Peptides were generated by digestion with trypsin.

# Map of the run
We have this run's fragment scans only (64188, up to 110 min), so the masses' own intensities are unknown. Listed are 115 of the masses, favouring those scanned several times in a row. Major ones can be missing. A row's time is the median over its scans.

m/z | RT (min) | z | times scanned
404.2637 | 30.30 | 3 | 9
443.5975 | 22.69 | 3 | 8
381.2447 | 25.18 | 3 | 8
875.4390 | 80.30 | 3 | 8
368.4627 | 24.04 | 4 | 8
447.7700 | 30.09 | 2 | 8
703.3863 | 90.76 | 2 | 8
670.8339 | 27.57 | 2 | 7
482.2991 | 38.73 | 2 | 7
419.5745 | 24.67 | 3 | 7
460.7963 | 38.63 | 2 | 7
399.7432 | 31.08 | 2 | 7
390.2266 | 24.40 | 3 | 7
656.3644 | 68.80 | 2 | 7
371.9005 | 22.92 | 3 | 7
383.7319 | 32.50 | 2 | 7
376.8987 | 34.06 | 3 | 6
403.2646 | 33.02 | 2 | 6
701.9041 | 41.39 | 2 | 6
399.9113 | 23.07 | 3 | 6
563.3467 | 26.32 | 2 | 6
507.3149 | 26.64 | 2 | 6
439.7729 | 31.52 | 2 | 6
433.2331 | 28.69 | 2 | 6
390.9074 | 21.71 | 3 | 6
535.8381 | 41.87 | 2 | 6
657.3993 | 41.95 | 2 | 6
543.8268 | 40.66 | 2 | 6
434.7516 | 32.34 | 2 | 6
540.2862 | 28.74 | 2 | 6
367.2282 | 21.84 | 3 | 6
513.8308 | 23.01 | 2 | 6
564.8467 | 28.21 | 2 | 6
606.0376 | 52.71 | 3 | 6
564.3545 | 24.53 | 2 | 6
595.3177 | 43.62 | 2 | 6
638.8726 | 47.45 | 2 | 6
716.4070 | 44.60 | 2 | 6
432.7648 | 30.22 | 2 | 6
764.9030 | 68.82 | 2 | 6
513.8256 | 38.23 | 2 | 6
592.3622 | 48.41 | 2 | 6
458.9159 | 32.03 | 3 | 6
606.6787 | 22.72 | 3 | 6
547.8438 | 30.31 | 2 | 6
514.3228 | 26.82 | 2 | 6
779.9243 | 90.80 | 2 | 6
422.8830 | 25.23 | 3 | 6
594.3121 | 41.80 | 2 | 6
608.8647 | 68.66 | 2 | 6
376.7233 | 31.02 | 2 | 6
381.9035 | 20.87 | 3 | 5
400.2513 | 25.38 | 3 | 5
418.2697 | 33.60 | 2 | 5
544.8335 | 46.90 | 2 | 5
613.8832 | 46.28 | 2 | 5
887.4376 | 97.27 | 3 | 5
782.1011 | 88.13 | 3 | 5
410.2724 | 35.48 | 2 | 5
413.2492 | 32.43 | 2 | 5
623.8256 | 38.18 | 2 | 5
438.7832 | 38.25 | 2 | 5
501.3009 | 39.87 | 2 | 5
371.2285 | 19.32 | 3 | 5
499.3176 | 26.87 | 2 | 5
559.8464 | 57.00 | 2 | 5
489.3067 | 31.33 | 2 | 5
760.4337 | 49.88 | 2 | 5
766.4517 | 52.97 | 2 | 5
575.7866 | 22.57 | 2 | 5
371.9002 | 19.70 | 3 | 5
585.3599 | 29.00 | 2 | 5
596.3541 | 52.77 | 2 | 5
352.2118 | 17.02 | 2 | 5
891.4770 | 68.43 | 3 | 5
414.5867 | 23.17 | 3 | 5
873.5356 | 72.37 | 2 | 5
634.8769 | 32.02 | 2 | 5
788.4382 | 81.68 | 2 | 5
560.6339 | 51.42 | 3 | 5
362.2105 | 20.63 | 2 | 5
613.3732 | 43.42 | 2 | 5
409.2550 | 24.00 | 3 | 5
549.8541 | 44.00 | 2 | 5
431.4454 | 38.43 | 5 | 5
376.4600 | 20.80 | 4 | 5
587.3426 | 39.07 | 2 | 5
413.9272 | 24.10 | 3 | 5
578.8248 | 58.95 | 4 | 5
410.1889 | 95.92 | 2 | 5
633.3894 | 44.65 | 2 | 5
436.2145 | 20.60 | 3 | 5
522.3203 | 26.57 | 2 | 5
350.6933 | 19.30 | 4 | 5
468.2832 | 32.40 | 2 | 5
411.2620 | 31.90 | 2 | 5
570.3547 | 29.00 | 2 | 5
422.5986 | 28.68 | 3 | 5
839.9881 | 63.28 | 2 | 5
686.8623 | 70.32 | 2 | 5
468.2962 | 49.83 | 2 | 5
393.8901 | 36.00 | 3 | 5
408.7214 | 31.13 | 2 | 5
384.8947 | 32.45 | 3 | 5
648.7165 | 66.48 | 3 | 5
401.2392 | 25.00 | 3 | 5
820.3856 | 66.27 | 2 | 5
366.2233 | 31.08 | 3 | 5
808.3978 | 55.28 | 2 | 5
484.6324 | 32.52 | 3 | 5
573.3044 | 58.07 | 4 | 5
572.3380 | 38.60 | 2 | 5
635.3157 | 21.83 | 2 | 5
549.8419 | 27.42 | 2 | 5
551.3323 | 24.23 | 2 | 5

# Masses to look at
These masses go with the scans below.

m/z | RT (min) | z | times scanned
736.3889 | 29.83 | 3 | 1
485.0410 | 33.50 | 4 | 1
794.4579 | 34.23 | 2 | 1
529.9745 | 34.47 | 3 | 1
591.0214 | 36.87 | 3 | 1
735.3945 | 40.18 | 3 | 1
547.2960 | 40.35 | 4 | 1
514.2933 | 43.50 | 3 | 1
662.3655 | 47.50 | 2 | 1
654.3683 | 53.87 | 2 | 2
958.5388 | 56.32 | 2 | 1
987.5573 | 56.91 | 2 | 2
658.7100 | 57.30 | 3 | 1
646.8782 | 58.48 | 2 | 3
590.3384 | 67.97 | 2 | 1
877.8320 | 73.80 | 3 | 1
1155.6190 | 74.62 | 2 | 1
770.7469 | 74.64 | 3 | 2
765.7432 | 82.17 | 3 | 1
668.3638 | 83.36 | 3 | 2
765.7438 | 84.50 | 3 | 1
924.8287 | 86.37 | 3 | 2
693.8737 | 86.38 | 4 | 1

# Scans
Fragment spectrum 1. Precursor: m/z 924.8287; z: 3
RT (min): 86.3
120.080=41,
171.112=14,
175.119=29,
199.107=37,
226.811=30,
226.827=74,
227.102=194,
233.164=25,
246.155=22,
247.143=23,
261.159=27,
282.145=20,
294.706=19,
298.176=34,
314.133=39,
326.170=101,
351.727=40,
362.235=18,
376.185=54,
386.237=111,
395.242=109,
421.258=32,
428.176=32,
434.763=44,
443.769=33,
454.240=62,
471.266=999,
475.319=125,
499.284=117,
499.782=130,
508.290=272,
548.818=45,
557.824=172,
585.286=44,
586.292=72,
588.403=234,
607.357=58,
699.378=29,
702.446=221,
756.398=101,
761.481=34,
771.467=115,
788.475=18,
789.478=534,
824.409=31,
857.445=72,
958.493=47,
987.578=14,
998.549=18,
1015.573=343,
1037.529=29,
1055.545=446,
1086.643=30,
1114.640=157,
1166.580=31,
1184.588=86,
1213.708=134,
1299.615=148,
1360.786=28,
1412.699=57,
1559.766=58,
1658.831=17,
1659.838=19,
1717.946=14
Best hit: (+304.21)-GLINSPEVVFLDEPTTGLDPQAR
Confidence: confident
Next best: none close
Assigned peaks: immonium F (120.080); int(GL) (171.112); y(1) (175.119); int(PT) (199.107); int(PE) (227.102); int(FL-CO) (233.164); y(2) (246.155); int(VF) (247.143); int(FL) (261.159); int(SPE) (314.133); int(PEV) (326.170); b(1) (362.235); int(FLD) (376.185); int(NSPE) (428.176); y(4)-NH3 (454.240); y(4) (471.266); b(2) (475.319); int(PTTGLD) (585.286); y(5) (586.292); b(3) (588.403); y(6) (699.378); b(4) (702.446); y(7) (756.398); a(5) (761.481); b(5)-H2O (771.467); b(5) (789.478); y(8) (857.445); y(9) (958.493); a(7) (987.578); b(7)-NH3 (998.549); b(7) (1015.573); y(10)-H2O (1037.529); y(10) (1055.545); a(8) (1086.643); b(8) (1114.640); y(11)-H2O (1166.580); y(11) (1184.588); b(9) (1213.708); y(12) (1299.615); b(10) (1360.786); y(13) (1412.699); y(14) (1559.766); y(15) (1658.831); y(15)+i (1659.838)

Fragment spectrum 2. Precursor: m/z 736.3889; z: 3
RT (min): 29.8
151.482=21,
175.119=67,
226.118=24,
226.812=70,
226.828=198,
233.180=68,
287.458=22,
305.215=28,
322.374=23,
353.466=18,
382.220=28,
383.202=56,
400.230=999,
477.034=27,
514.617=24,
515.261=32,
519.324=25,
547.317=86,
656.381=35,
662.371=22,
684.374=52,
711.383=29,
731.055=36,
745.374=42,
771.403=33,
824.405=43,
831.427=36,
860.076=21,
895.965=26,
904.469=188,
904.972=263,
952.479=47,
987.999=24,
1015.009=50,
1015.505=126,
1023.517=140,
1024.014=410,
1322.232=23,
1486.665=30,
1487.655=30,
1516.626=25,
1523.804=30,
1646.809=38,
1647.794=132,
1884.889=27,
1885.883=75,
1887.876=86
Best hit: (+304.21)-GGQHSGGNFK(+304.21)NDPQR
Confidence: fairly confident
Next best: none close
Assigned peaks: y(1) (175.119); int(PQ) (226.118); intact tag (305.215); y(3)-H2O (382.220); y(3)-NH3 (383.202); y(3) (400.230); y(4) (515.261); a(3) (519.324); b(3) (547.317); a(4) (656.381); b(4) (684.374); b(5) (771.403); b(12)-NH3²⁺ (895.965); b(12)²⁺ (904.469); b(12)²⁺+i (904.972)

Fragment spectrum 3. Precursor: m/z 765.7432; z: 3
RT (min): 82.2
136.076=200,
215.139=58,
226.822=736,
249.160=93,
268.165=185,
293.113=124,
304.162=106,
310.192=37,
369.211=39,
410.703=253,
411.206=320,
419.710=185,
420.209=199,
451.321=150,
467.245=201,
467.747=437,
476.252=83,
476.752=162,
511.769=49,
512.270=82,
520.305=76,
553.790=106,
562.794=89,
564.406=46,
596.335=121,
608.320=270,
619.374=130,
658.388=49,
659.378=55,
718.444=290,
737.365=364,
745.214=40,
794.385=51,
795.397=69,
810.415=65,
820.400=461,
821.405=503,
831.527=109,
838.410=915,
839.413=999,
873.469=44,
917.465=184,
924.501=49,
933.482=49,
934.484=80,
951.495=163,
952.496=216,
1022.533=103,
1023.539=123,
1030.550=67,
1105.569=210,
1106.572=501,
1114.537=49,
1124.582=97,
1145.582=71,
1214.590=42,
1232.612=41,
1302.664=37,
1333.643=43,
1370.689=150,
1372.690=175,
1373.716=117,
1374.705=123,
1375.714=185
Best hit: (+304.21)-NTVVIMTSN(+0.98)LGSDLIQER
Confidence: fairly confident
Next best: none close
Assigned peaks: y(2) (304.162); b(2) (520.305); b(3) (619.374); y(5) (658.388); b(4) (718.444); b(5) (831.527); y(8) (917.465); y(9) (1030.550); y(10) (1145.582); y(11)-H2O (1214.590); y(11) (1232.612)

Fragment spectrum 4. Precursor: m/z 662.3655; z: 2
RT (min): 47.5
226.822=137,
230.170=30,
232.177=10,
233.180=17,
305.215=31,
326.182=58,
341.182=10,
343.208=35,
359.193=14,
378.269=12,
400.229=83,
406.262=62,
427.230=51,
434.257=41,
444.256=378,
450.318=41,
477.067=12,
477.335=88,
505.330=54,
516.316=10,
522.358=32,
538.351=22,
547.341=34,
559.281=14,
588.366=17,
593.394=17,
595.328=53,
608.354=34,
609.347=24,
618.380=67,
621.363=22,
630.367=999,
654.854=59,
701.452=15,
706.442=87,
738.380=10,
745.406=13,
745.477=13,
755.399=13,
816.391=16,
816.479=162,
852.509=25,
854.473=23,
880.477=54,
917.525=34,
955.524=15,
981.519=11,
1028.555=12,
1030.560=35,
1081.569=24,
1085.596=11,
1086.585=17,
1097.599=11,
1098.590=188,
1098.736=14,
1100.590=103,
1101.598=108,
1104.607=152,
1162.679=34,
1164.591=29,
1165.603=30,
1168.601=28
Best hit: (+304.21)-TVM(+15.99)LDTPAR
Confidence: confident
Next best: none close
Assigned peaks: intact tag (305.215); y(3)-NH3 (326.182); y(3) (343.208); a(1) (378.269); b(1) (406.262); y(4)-NH3 (427.230); y(4) (444.256); a(2) (477.335); b(2) (505.330); y(5) (559.281); b(3)-CH4SO (588.366); parent-CH4SO²⁺ (630.367); b(4)-CH4SO (701.452); y(7)-CH4SO (755.399); b(5)-CH4SO (816.479); y(8)-CH4SO (854.473); b(5) (880.477); b(6)-CH4SO (917.525); b(6) (981.519)

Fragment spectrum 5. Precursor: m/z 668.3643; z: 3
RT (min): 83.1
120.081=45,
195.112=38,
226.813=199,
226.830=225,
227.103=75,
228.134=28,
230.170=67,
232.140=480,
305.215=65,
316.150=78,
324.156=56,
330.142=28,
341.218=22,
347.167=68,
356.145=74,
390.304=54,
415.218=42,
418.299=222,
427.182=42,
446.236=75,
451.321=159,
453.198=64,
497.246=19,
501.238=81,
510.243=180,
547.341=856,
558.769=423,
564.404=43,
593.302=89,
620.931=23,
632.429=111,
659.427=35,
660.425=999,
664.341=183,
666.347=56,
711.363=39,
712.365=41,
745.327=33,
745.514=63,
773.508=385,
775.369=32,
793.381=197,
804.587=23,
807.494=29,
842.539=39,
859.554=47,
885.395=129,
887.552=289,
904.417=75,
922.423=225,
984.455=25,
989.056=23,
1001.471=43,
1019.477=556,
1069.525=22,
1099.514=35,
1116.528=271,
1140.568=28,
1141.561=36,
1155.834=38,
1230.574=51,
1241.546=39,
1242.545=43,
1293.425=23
Best hit: (+304.21)-LELINPPEEAFVDGR
Confidence: confident
Next best: none close
Assigned peaks: immonium F (120.081); int(PP) (195.112); int(PE) (227.103); int(IN) (228.134); y(2) (232.140); intact tag (305.215); int(PPE) (324.156); y(3)-NH3 (330.142); int(LIN) (341.218); y(3) (347.167); int(PEE) (356.145); a(1) (390.304); b(1) (418.299); int(PEEA) (427.182); y(4) (446.236); y(8)-NH3²⁺ (453.198); y(9)-H2O²⁺ (501.238); y(9)²⁺ (510.243); b(2) (547.341); y(10)²⁺ (558.769); y(5) (593.302); a(3) (632.429); b(3) (660.425); y(6) (664.341); a(4) (745.514); b(4) (773.508); y(7)-H2O (775.369); y(7) (793.381); a(5) (859.554); b(5) (887.552); y(8)-H2O (904.417); y(8) (922.423); y(9)-H2O (1001.471); y(9) (1019.477); y(10)-NH3 (1099.514); y(10) (1116.528); y(11) (1230.574)

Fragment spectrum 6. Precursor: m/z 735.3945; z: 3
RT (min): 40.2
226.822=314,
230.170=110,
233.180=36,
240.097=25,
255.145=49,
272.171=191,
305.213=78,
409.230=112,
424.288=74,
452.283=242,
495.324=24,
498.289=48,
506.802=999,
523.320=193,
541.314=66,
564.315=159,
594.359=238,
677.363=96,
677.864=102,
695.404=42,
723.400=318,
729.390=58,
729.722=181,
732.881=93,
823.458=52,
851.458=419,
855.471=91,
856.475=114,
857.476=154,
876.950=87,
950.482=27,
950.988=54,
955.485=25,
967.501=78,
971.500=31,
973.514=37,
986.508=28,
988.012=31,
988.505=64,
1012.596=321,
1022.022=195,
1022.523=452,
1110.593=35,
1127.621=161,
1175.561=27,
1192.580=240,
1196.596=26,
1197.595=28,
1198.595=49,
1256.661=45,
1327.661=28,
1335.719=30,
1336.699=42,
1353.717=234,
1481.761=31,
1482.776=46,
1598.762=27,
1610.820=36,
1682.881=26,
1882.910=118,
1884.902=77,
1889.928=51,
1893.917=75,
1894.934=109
Best hit: (+304.21)-FAAEQPEN(+0.98)GK(+304.21)NHPR
Confidence: confident
Next best: none close
Assigned peaks: y(2)-NH3 (255.145); y(2) (272.171); intact tag (305.213); y(3) (409.230); a(1) (424.288); b(1) (452.283); a(2) (495.324); y(6)-NH3²⁺ (498.289); y(6)²⁺ (506.802); b(2) (523.320); y(7)²⁺ (564.315); b(3) (594.359); y(9)²⁺ (677.363); y(9)²⁺+i (677.864); a(4) (695.404); b(4) (723.400); parent-H2O³⁺ (729.390); parent-NH3³⁺ (729.722); y(10)-NH3²⁺ (732.881); a(5) (823.458); b(5) (851.458); y(13)²⁺ (876.950); y(6) (1012.596); y(7)-NH3 (1110.593); y(7) (1127.621); b(8)-NH3 (1175.561); b(8) (1192.580); y(8) (1256.661); y(9)-H2O (1335.719); y(9)-NH3 (1336.699); y(9) (1353.717); y(11) (1610.820)

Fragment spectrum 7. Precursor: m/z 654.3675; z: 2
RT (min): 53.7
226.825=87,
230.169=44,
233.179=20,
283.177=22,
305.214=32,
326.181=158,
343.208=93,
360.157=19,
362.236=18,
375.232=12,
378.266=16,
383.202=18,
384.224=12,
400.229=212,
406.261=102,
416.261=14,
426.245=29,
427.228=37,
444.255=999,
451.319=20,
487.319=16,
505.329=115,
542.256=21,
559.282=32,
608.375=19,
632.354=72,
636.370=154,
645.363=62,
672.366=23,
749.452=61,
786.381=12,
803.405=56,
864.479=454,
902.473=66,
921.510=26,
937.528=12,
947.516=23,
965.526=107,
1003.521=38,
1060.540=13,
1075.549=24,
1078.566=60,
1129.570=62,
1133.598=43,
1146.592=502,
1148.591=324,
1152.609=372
Relative to scan 4, the neutral mass is about 16.00 Da lighter. The peaks in common include that scan's b(1), b(2), y(3), y(4) and y(5). Shifted by that mass: that scan's b(5) to 864.479, b(6) to 965.526.
Best hit: (+304.21)-TVMLDTPAR
Confidence: confident
Next best: none close
Assigned peaks: intact tag (305.214); y(3)-NH3 (326.181); y(3) (343.208); int(MLD) (360.157); a(1) (378.266); b(1) (406.261); y(4)-H2O (426.245); y(4)-NH3 (427.228); y(4) (444.255); b(2)-H2O (487.319); b(2) (505.329); y(5)-NH3 (542.256); y(5) (559.282); a(3) (608.375); b(3) (636.370); parent-H2O²⁺ (645.363); y(6) (672.366); b(4) (749.452); y(7)-NH3 (786.381); y(7) (803.405); b(5) (864.479); y(8) (902.473); a(6) (937.528); b(6)-H2O (947.516); b(6) (965.526)

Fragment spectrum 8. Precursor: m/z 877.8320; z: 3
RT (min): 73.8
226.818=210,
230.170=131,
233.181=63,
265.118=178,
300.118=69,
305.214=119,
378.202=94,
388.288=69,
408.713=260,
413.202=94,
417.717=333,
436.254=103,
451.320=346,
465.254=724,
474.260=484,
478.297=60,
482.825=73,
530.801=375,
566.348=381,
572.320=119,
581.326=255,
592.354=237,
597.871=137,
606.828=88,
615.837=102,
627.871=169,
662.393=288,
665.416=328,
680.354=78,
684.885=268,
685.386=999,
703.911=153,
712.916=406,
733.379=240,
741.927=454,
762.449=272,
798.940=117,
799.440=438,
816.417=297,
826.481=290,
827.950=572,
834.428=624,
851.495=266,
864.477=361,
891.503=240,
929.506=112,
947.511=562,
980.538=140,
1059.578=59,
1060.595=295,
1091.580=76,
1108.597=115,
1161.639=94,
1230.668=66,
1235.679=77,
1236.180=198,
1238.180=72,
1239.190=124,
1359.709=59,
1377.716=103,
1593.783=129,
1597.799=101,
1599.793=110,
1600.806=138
Best hit: (+304.21)-K(+304.21)LNTEETVQEWVDK(+304.21)
Confidence: confident
Next best: none close
Assigned peaks: intact tag (305.214); y(1) (451.320); b(3)²⁺ (482.825); y(2) (566.348); b(5)²⁺ (597.871); b(6)²⁺ (662.393); y(3) (665.416); b(7)-H2O²⁺ (703.911); b(7)²⁺ (712.916); b(8)²⁺ (762.449); b(9)²⁺ (826.481); y(11)²⁺ (834.428); y(4) (851.495); y(5) (980.538); y(6)-NH3 (1091.580); y(6) (1108.597)

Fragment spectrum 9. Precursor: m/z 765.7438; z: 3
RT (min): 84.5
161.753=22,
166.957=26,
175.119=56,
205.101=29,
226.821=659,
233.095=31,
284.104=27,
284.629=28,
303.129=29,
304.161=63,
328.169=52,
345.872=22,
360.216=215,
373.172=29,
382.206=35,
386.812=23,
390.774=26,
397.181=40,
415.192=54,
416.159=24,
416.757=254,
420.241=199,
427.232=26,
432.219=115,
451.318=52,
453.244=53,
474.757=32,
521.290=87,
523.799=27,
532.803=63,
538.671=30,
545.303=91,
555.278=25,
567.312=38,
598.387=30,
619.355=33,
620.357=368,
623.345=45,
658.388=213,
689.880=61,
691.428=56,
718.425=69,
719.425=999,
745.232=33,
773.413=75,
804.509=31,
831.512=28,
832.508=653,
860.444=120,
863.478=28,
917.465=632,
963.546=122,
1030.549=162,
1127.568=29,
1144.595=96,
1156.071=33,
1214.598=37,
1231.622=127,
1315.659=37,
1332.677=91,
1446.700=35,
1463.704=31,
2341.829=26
Same precursor as scan 3, but 2 min later. A modification may sit on another residue here, which would move the fragments between the two sites. Shared peaks include scan 3's y(2), y(5), y(8) and y(9).
Best hit: (+304.21)-N(+0.98)TVVIMTSNLGSDLIQER
Confidence: confident
Next best: none close
Assigned peaks: y(1) (175.119); int(MT-CO) (205.101); int(MT) (233.095); int(TSN) (303.129); y(2) (304.161); int(LGSD) (373.172); y(3)-NH3 (415.192); b(1) (420.241); y(3) (432.219); b(2) (521.290); y(4) (545.303); b(3) (620.357); y(5) (658.388); a(4) (691.428); b(4) (719.425); y(6) (773.413); a(5) (804.509); b(5) (832.508); y(7) (860.444); y(8) (917.465); b(6) (963.546); y(9) (1030.549); y(10)-NH3 (1127.568); y(10) (1144.595); y(11)-NH3 (1214.598); y(11) (1231.622); y(12)-NH3 (1315.659); y(12) (1332.677); y(13)-NH3 (1446.700); y(13) (1463.704)

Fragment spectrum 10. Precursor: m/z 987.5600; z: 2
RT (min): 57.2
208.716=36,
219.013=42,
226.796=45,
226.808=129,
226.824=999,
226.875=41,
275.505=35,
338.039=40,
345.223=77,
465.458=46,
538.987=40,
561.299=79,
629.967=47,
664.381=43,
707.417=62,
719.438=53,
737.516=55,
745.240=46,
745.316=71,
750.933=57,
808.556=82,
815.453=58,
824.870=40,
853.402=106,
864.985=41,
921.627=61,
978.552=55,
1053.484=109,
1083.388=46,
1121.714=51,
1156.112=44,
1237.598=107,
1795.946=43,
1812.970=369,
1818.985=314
Best hit: (+304.21)-K(+304.21)AIAEYESEVAR
Confidence: confident
Next best: none close
Assigned peaks: y(3) (345.223); y(5) (561.299); b(7)²⁺ (707.417); b(1) (737.516); b(8)²⁺ (750.933); b(2) (808.556); b(9)²⁺ (815.453); y(7) (853.402); b(10)²⁺ (864.985); b(3) (921.627); parent-H2O²⁺ (978.552); y(9) (1053.484); b(5) (1121.714); y(11) (1237.598)

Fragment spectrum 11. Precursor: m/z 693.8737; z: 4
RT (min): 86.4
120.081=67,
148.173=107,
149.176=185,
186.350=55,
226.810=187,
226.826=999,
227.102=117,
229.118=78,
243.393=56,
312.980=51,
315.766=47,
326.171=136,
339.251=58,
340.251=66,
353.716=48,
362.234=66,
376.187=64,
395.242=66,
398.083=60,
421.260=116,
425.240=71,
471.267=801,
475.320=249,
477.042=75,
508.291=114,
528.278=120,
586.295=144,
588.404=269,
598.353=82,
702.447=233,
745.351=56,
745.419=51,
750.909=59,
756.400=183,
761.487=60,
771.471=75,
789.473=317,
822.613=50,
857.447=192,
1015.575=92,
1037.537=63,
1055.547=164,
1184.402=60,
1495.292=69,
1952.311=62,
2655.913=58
Same neutral mass as scan 1, at another charge and at about the same time. Recurring here: that scan's b(4), b(5), b(7), y(4), y(5), y(7), y(8) and y(10).
Best hit: (+304.21)-GLINSPEVVFLDEPTTGLDPQAR
Confidence: confident
Next best: none close
Assigned peaks: immonium F (120.081); int(PE) (227.102); int(EV) (229.118); int(PEV) (326.171); b(1) (362.234); int(FLD) (376.187); int(PEVV) (425.240); y(4) (471.267); b(2) (475.320); y(10)²⁺ (528.278); y(5) (586.295); b(3) (588.404); b(4) (702.447); y(7) (756.400); a(5) (761.487); b(5)-H2O (771.471); b(5) (789.473); y(8) (857.447); b(7) (1015.575); y(10)-H2O (1037.537); y(10) (1055.547)

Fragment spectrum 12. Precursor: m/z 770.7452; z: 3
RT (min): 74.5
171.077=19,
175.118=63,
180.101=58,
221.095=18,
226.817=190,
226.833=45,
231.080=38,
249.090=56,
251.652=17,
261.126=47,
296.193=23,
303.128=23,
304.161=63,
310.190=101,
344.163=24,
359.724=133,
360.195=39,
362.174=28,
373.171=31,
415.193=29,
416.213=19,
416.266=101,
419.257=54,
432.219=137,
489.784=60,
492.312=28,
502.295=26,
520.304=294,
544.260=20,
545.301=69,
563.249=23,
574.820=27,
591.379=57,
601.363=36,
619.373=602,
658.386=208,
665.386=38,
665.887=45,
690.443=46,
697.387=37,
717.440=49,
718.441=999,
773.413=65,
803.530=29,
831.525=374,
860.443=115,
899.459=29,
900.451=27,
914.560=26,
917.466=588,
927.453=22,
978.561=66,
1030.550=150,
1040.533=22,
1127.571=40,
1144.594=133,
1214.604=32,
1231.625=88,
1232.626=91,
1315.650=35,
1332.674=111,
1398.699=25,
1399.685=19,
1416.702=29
Relative to scan 9, this peptide measures about 15.00 Da heavier. Shared peaks include scan 9's y(5), y(6), y(7), y(8), y(9), y(10), y(11) and y(12). Moved by the same mass: scan 9's b(6) to 978.561.
Best hit: (+304.21)-NTVVIM(+15.99)TSNLGSDLIQER
Confidence: confident
Next best: none close
Assigned peaks: y(1) (175.118); int(M(+15.99)T-CO) (221.095); int(M(+15.99)T-H2O) (231.080); int(M(+15.99)T) (249.090); int(IM(+15.99)) (261.126); int(TSN) (303.128); y(2) (304.161); int(IM(+15.99)T-H2O) (344.163); int(VIM(+15.99)) (360.195); int(IM(+15.99)T) (362.174); int(LGSD) (373.171); y(3)-NH3 (415.193); int(TSNL) (416.213); b(1) (419.257); y(3) (432.219); a(2) (492.312); b(2)-H2O (502.295); b(2) (520.304); y(4) (545.301); a(3) (591.379); b(3)-H2O (601.363); b(3) (619.373); y(5) (658.386); a(4) (690.443); b(4) (718.441); y(6) (773.413); a(5) (803.530); b(5) (831.525); y(7) (860.443); y(8)-H2O (899.459); b(6)-CH4SO (914.560); y(8) (917.466); b(6) (978.561); y(9) (1030.550); y(10)-NH3 (1127.571); y(10) (1144.594); y(11)-NH3 (1214.604); y(11) (1231.625); y(11)+i (1232.626); y(12)-NH3 (1315.650); y(12) (1332.674)

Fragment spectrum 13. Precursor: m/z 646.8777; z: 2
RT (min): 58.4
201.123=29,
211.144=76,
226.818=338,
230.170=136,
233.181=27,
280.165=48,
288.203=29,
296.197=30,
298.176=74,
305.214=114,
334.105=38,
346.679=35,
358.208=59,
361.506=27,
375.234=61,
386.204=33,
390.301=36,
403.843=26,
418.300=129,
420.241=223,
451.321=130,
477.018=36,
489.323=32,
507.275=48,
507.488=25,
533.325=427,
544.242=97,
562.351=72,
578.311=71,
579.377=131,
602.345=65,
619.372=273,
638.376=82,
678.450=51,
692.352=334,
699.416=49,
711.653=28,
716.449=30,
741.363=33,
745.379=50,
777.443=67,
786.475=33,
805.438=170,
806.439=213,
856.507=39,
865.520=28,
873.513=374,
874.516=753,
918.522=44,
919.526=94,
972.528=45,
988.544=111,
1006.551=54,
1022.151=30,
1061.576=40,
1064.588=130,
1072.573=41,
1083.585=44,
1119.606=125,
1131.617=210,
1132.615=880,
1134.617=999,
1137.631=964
Best hit: (+304.21)-DSANIISIR
Confidence: confident
Next best: none close
Assigned peaks: y(2) (288.203); intact tag (305.214); y(3)-NH3 (358.208); y(3) (375.234); b(1) (420.241); b(2) (507.275); b(3) (578.311); b(4) (692.352); a(5) (777.443); y(7) (786.475); b(5) (805.438); y(8) (873.513); b(6) (918.522)

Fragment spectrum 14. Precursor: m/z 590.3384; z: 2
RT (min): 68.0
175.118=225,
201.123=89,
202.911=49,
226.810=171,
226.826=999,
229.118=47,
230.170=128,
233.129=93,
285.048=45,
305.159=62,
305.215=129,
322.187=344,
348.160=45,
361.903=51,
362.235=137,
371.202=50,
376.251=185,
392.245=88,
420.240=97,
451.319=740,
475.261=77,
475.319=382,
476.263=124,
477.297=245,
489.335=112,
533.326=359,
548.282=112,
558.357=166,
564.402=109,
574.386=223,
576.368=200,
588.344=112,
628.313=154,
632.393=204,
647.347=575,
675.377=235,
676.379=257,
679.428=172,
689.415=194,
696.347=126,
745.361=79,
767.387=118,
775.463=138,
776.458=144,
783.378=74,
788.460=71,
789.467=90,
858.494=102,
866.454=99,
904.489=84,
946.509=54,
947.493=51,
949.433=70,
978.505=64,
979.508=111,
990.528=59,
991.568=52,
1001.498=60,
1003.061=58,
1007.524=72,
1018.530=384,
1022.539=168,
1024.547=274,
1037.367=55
Best hit: (+304.21)-IDVPEFR
Confidence: leaning
Next best: none close
Assigned peaks: y(1) (175.118); y(2)-NH3 (305.159); intact tag (305.215); y(2) (322.187); b(2) (533.326); y(4) (548.282); b(3) (632.393); y(5) (647.347); b(5) (858.494)
Further peaks fit a co-eluting peptide: (+304.21)-GLVDSSDLSLNVSR [z=3] - y(4) (475.261); b(2) (475.319); b(3) (574.386); y(5) (588.344); y(6) (675.377); b(4) (689.415); y(7) (788.460); b(7) (978.505)

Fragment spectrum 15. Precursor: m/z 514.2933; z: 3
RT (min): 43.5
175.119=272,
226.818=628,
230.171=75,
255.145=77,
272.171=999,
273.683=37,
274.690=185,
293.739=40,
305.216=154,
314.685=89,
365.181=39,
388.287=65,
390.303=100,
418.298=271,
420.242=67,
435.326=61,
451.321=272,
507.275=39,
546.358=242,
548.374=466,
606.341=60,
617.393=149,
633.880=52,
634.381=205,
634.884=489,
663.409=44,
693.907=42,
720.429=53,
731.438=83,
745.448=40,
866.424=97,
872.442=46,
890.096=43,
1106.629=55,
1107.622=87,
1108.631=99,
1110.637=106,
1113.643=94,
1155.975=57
Best hit: (+304.21)-IQANM(+15.99)DPK(+304.21)
Confidence: confident
Next best: none close
Assigned peaks: y(2)²⁺ (274.690); intact tag (305.216); a(1) (390.303); b(1) (418.298); y(1) (451.321); b(2) (546.358); y(2) (548.374); b(3) (617.393); b(4) (731.438)

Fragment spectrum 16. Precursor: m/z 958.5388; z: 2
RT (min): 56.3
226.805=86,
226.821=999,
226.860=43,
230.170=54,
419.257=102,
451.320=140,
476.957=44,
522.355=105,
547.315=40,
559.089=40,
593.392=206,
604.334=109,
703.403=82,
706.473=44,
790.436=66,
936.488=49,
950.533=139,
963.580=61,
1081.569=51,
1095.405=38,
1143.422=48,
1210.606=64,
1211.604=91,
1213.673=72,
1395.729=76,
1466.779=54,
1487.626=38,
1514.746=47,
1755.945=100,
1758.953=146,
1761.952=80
Best hit: (+304.21)-NQGVSYQEIAAK(+304.21)
Confidence: confident
Next best: none close
Assigned peaks: b(1) (419.257); y(1) (451.320); y(2) (522.355); b(2) (547.315); y(3) (593.392); b(3) (604.334); b(4) (703.403); y(4) (706.473); b(5) (790.436); y(6) (963.580); b(7) (1081.569); b(8) (1210.606); b(8)+i (1211.604); y(8) (1213.673)

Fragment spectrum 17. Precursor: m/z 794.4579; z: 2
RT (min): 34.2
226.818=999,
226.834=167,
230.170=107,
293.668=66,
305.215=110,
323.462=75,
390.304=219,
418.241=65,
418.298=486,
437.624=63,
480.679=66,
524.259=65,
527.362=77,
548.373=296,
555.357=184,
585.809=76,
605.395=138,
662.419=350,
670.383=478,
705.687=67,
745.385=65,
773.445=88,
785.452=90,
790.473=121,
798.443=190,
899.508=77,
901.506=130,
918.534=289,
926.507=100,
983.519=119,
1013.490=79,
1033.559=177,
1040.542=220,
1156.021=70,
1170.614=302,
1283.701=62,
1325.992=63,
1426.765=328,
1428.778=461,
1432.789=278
Best hit: (+304.21)-IHDQQGGPK(+304.21)
Confidence: confident
Next best: none close
Assigned peaks: intact tag (305.215); a(1) (390.304); b(1) (418.298); a(2) (527.362); y(2) (548.373); b(2) (555.357); y(8)²⁺ (585.809); y(3) (605.395); y(4) (662.419); b(3) (670.383); y(5)-NH3 (773.445); parent-H2O²⁺ (785.452); y(5) (790.473); b(4) (798.443); y(6)-NH3 (901.506); y(6) (918.534); b(5) (926.507); b(6) (983.519); y(7) (1033.559); b(7) (1040.542); y(8) (1170.614)

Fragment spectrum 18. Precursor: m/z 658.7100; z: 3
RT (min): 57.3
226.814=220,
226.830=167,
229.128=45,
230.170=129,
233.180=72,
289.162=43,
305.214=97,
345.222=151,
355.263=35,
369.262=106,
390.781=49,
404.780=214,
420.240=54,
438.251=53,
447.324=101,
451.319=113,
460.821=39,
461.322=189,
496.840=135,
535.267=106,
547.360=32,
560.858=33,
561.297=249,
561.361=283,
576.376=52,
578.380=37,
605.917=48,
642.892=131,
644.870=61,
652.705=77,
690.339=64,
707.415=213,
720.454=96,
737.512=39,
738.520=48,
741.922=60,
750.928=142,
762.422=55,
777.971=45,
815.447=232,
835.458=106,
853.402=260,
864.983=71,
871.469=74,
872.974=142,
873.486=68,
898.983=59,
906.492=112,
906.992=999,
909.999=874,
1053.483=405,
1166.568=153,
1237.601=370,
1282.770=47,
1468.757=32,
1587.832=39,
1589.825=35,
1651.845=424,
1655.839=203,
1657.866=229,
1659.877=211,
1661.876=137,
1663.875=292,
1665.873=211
Same neutral mass as scan 10, at another charge and at about the same time. Recurring here: that scan's b(8)²⁺, b(9)²⁺, b(10)²⁺, y(3), y(5), y(7), y(9) and y(11).
Best hit: (+304.21)-K(+304.21)AIAEYESEVAR
Confidence: confident
Next best: none close
Assigned peaks: y(2)-NH3 (229.128); intact tag (305.214); y(3) (345.222); b(1)²⁺ (369.262); b(2)²⁺ (404.780); b(3)²⁺ (461.322); b(4)²⁺ (496.840); y(5) (561.297); b(5)²⁺ (561.361); b(6)²⁺ (642.892); parent-H2O³⁺ (652.705); y(6) (690.339); b(7)²⁺ (707.415); b(1) (737.512); b(8)-H2O²⁺ (741.922); b(8)²⁺ (750.928); b(9)²⁺ (815.447); y(7) (853.402); b(10)²⁺ (864.983); y(9) (1053.483); y(10) (1166.568); y(11) (1237.601)

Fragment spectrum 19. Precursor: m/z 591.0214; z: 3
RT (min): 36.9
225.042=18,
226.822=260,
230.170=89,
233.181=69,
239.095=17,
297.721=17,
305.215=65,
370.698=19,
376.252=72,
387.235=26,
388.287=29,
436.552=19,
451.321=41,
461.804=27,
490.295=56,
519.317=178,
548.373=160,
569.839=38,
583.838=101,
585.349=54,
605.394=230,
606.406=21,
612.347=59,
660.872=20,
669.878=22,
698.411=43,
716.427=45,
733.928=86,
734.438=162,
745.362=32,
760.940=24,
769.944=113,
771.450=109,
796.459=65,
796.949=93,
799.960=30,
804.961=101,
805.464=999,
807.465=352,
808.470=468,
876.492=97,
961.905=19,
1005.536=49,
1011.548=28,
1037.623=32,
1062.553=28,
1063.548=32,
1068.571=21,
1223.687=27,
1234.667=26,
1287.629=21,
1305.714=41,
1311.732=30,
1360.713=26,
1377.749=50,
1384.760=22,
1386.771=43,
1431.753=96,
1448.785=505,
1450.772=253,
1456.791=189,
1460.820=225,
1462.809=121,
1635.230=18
Best hit: (+304.21)-ANK(+304.21)DEGPK(+304.21)
Confidence: confident
Next best: none close
Assigned peaks: intact tag (305.215); b(1) (376.252); y(1) (451.321); b(3)²⁺ (461.804); b(2) (490.295); b(4)²⁺ (519.317); y(2) (548.373); b(5)²⁺ (583.838); parent-NH3³⁺ (585.349); y(3) (605.394); b(6)²⁺ (612.347); b(7)²⁺ (660.872); y(7)²⁺ (698.411); y(4)-H2O (716.427); y(4) (734.438); b(4) (1037.623); b(6) (1223.687)

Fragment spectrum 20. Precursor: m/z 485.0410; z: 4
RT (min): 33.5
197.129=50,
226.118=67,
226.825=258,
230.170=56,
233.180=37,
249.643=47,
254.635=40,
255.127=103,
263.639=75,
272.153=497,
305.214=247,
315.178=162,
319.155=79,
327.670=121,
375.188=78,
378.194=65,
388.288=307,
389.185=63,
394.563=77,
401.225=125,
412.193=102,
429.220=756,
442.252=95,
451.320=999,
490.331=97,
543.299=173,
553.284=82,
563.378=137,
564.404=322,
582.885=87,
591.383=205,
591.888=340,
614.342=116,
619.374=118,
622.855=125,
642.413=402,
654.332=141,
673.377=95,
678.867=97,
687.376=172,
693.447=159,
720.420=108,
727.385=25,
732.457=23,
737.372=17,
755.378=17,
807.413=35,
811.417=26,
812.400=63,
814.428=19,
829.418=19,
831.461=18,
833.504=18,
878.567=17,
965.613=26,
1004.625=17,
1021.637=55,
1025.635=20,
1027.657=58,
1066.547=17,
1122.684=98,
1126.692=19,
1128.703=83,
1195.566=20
Best hit: TGRNPQTGK(+304.21)EIK(+304.21)
Confidence: confident
Next best: none close
Assigned peaks: int(PQ) (226.118); b(5)-H2O²⁺ (254.635); b(5)-NH3²⁺ (255.127); b(5)²⁺ (263.639); intact tag (305.214); b(3) (315.178); b(6)-NH3²⁺ (319.155); b(6)²⁺ (327.670); b(7)²⁺ (378.194); a(4) (401.225); b(4)-NH3 (412.193); b(4) (429.220); y(1) (451.320); int(GK(+304.21)) (490.331); y(4)²⁺ (563.378); y(2) (564.404); y(5)-H2O²⁺ (582.885); int(TGK(+304.21)) (591.383); y(5)²⁺ (591.888); b(9)-NH3²⁺ (614.342); int(GK(+304.21)E) (619.374); b(9)²⁺ (622.855); y(6)²⁺ (642.413); b(6) (654.332); b(10)-NH3²⁺ (678.867); b(10)²⁺ (687.376); y(3) (693.447); int(TGK(+304.21)E) (720.420); a(7) (727.385); int(GK(+304.21)EI) (732.457); b(7)-H2O (737.372); b(7) (755.378); b(8) (812.400)

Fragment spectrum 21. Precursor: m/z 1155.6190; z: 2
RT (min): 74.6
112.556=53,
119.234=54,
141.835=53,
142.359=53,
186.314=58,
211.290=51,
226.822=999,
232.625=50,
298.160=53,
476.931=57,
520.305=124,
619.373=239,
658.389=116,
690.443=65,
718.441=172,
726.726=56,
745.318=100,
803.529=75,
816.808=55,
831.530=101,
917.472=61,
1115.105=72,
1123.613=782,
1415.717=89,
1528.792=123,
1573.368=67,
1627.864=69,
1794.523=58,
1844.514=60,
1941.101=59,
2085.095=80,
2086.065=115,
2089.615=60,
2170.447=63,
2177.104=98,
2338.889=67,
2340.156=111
The same neutral mass as scan 12, in a different charge state and at about the same time. Shared peaks include scan 12's b(2), b(3), b(4), b(5), y(5) and y(8).
Best hit: (+304.21)-NTVVIM(+15.99)TSNLGSDLIQER
Confidence: fairly confident
Next best: none close
Assigned peaks: b(2) (520.305); b(3) (619.373); y(5) (658.389); a(4) (690.443); b(4) (718.441); a(5) (803.529); b(5) (831.530); y(8) (917.472); parent-CH4SO²⁺ (1123.613); y(13)-CH4SO (1415.717); y(14)-CH4SO (1528.792); y(15)-CH4SO (1627.864)

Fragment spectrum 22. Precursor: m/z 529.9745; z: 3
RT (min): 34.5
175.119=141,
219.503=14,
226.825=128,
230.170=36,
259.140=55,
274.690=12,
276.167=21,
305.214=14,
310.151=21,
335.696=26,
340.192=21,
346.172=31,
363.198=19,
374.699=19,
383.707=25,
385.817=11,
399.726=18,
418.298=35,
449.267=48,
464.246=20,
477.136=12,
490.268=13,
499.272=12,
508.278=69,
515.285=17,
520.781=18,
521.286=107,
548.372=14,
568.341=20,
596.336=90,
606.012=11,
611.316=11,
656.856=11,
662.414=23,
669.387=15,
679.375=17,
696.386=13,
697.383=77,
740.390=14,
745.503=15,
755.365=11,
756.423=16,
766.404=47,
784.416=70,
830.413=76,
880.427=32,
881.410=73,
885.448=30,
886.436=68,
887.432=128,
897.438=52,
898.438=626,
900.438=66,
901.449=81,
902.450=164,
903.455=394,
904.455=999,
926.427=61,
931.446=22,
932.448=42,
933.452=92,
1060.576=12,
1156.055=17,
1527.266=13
Same neutral mass as scan 17, in a different charge state and at about the same time. The peaks in common include that scan's b(1), y(2) and y(4).
Best hit: (+304.21)-IHDQQGGPK(+304.21)
Confidence: fairly confident
Next best: none close
Assigned peaks: y(2)²⁺ (274.690); intact tag (305.214); b(3)²⁺ (335.696); b(4)²⁺ (399.726); b(1) (418.298); y(7)-H2O²⁺ (508.278); b(7)²⁺ (520.781); y(2) (548.372); y(4) (662.414)
Further peaks fit a co-eluting peptide: (+304.21)-GSFTSTR [z=2] - y(1) (175.119); y(2) (276.167); y(3) (363.198); b(2) (449.267); y(4) (464.246); b(3) (596.336); y(5) (611.316); b(4) (697.383); b(5) (784.416)

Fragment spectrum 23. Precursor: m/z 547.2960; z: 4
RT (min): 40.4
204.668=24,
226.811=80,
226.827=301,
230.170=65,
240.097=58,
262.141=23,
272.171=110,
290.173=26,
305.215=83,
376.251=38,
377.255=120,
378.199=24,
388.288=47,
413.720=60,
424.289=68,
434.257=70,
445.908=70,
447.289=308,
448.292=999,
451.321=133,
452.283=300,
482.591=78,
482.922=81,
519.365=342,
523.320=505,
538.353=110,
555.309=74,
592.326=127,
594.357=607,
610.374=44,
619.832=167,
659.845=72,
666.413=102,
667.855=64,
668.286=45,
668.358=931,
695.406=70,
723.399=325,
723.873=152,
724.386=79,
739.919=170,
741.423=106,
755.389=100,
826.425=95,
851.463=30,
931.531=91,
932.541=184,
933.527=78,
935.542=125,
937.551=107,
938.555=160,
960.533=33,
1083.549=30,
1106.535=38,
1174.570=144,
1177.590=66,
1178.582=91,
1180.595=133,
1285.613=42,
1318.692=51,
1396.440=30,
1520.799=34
Against scan 6, this peptide measures about 18.01 Da lighter. Recurring here: that scan's b(1), b(2), b(3), b(4), b(5) and y(2). Shifted by that mass, divided by the ion's charge: scan 6's b(8) to 1174.570, y(7)²⁺ to 555.309, y(9)²⁺ to 668.358.
Best hit: (+304.21)-FAAEQPEN(-17.03)GK(+304.21)NHPR
Confidence: tentative
Next best: (+304.21)-FAAEQPENGK(+304.21)N(-17.03)HPR (doubtful)
Assigned peaks (top candidate): y(4)²⁺ (262.141); y(2) (272.171); intact tag (305.215); a(1) (424.289); y(9)³⁺ (445.908); b(1) (452.283); b(2) (523.320); y(7)²⁺ (555.309); b(3) (594.357); y(8)²⁺ (619.832); y(9)-NH3²⁺ (659.845); y(9)²⁺ (668.358); a(4) (695.406); b(4) (723.399); y(10)-NH3²⁺ (723.873); b(5) (851.463); y(5)-NH3 (938.555); b(8) (1174.570); y(9)-NH3 (1318.692)

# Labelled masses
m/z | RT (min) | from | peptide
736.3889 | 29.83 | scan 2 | (+304.21)-GGQHSGGNFK(+304.21)NDPQR
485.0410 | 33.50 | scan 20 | TGRNPQTGK(+304.21)EIK(+304.21)
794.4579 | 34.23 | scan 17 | (+304.21)-IHDQQGGPK(+304.21)
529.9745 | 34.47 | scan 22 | (+304.21)-IHDQQGGPK(+304.21)
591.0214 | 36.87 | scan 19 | (+304.21)-ANK(+304.21)DEGPK(+304.21)
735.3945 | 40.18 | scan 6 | (+304.21)-FAAEQPEN(+0.98)GK(+304.21)NHPR
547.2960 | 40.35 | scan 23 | (+304.21)-FAAEQPEN(-17.03)GK(+304.21)NHPR (uncertain)
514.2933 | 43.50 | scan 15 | (+304.21)-IQANM(+15.99)DPK(+304.21)
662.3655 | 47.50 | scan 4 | (+304.21)-TVM(+15.99)LDTPAR
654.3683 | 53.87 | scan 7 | (+304.21)-TVMLDTPAR
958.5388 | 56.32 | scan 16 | (+304.21)-NQGVSYQEIAAK(+304.21)
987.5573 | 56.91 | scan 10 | (+304.21)-K(+304.21)AIAEYESEVAR
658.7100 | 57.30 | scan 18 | (+304.21)-K(+304.21)AIAEYESEVAR
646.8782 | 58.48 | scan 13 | (+304.21)-DSANIISIR
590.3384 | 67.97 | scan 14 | (+304.21)-IDVPEFR (uncertain)
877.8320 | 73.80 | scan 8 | (+304.21)-K(+304.21)LNTEETVQEWVDK(+304.21)
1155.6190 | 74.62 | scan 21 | (+304.21)-NTVVIM(+15.99)TSNLGSDLIQER
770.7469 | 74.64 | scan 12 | (+304.21)-NTVVIM(+15.99)TSNLGSDLIQER
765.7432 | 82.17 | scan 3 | (+304.21)-NTVVIMTSN(+0.98)LGSDLIQER
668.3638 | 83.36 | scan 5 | (+304.21)-LELINPPEEAFVDGR
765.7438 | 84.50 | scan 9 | (+304.21)-N(+0.98)TVVIMTSNLGSDLIQER
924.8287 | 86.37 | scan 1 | (+304.21)-GLINSPEVVFLDEPTTGLDPQAR
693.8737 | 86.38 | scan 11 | (+304.21)-GLINSPEVVFLDEPTTGLDPQAR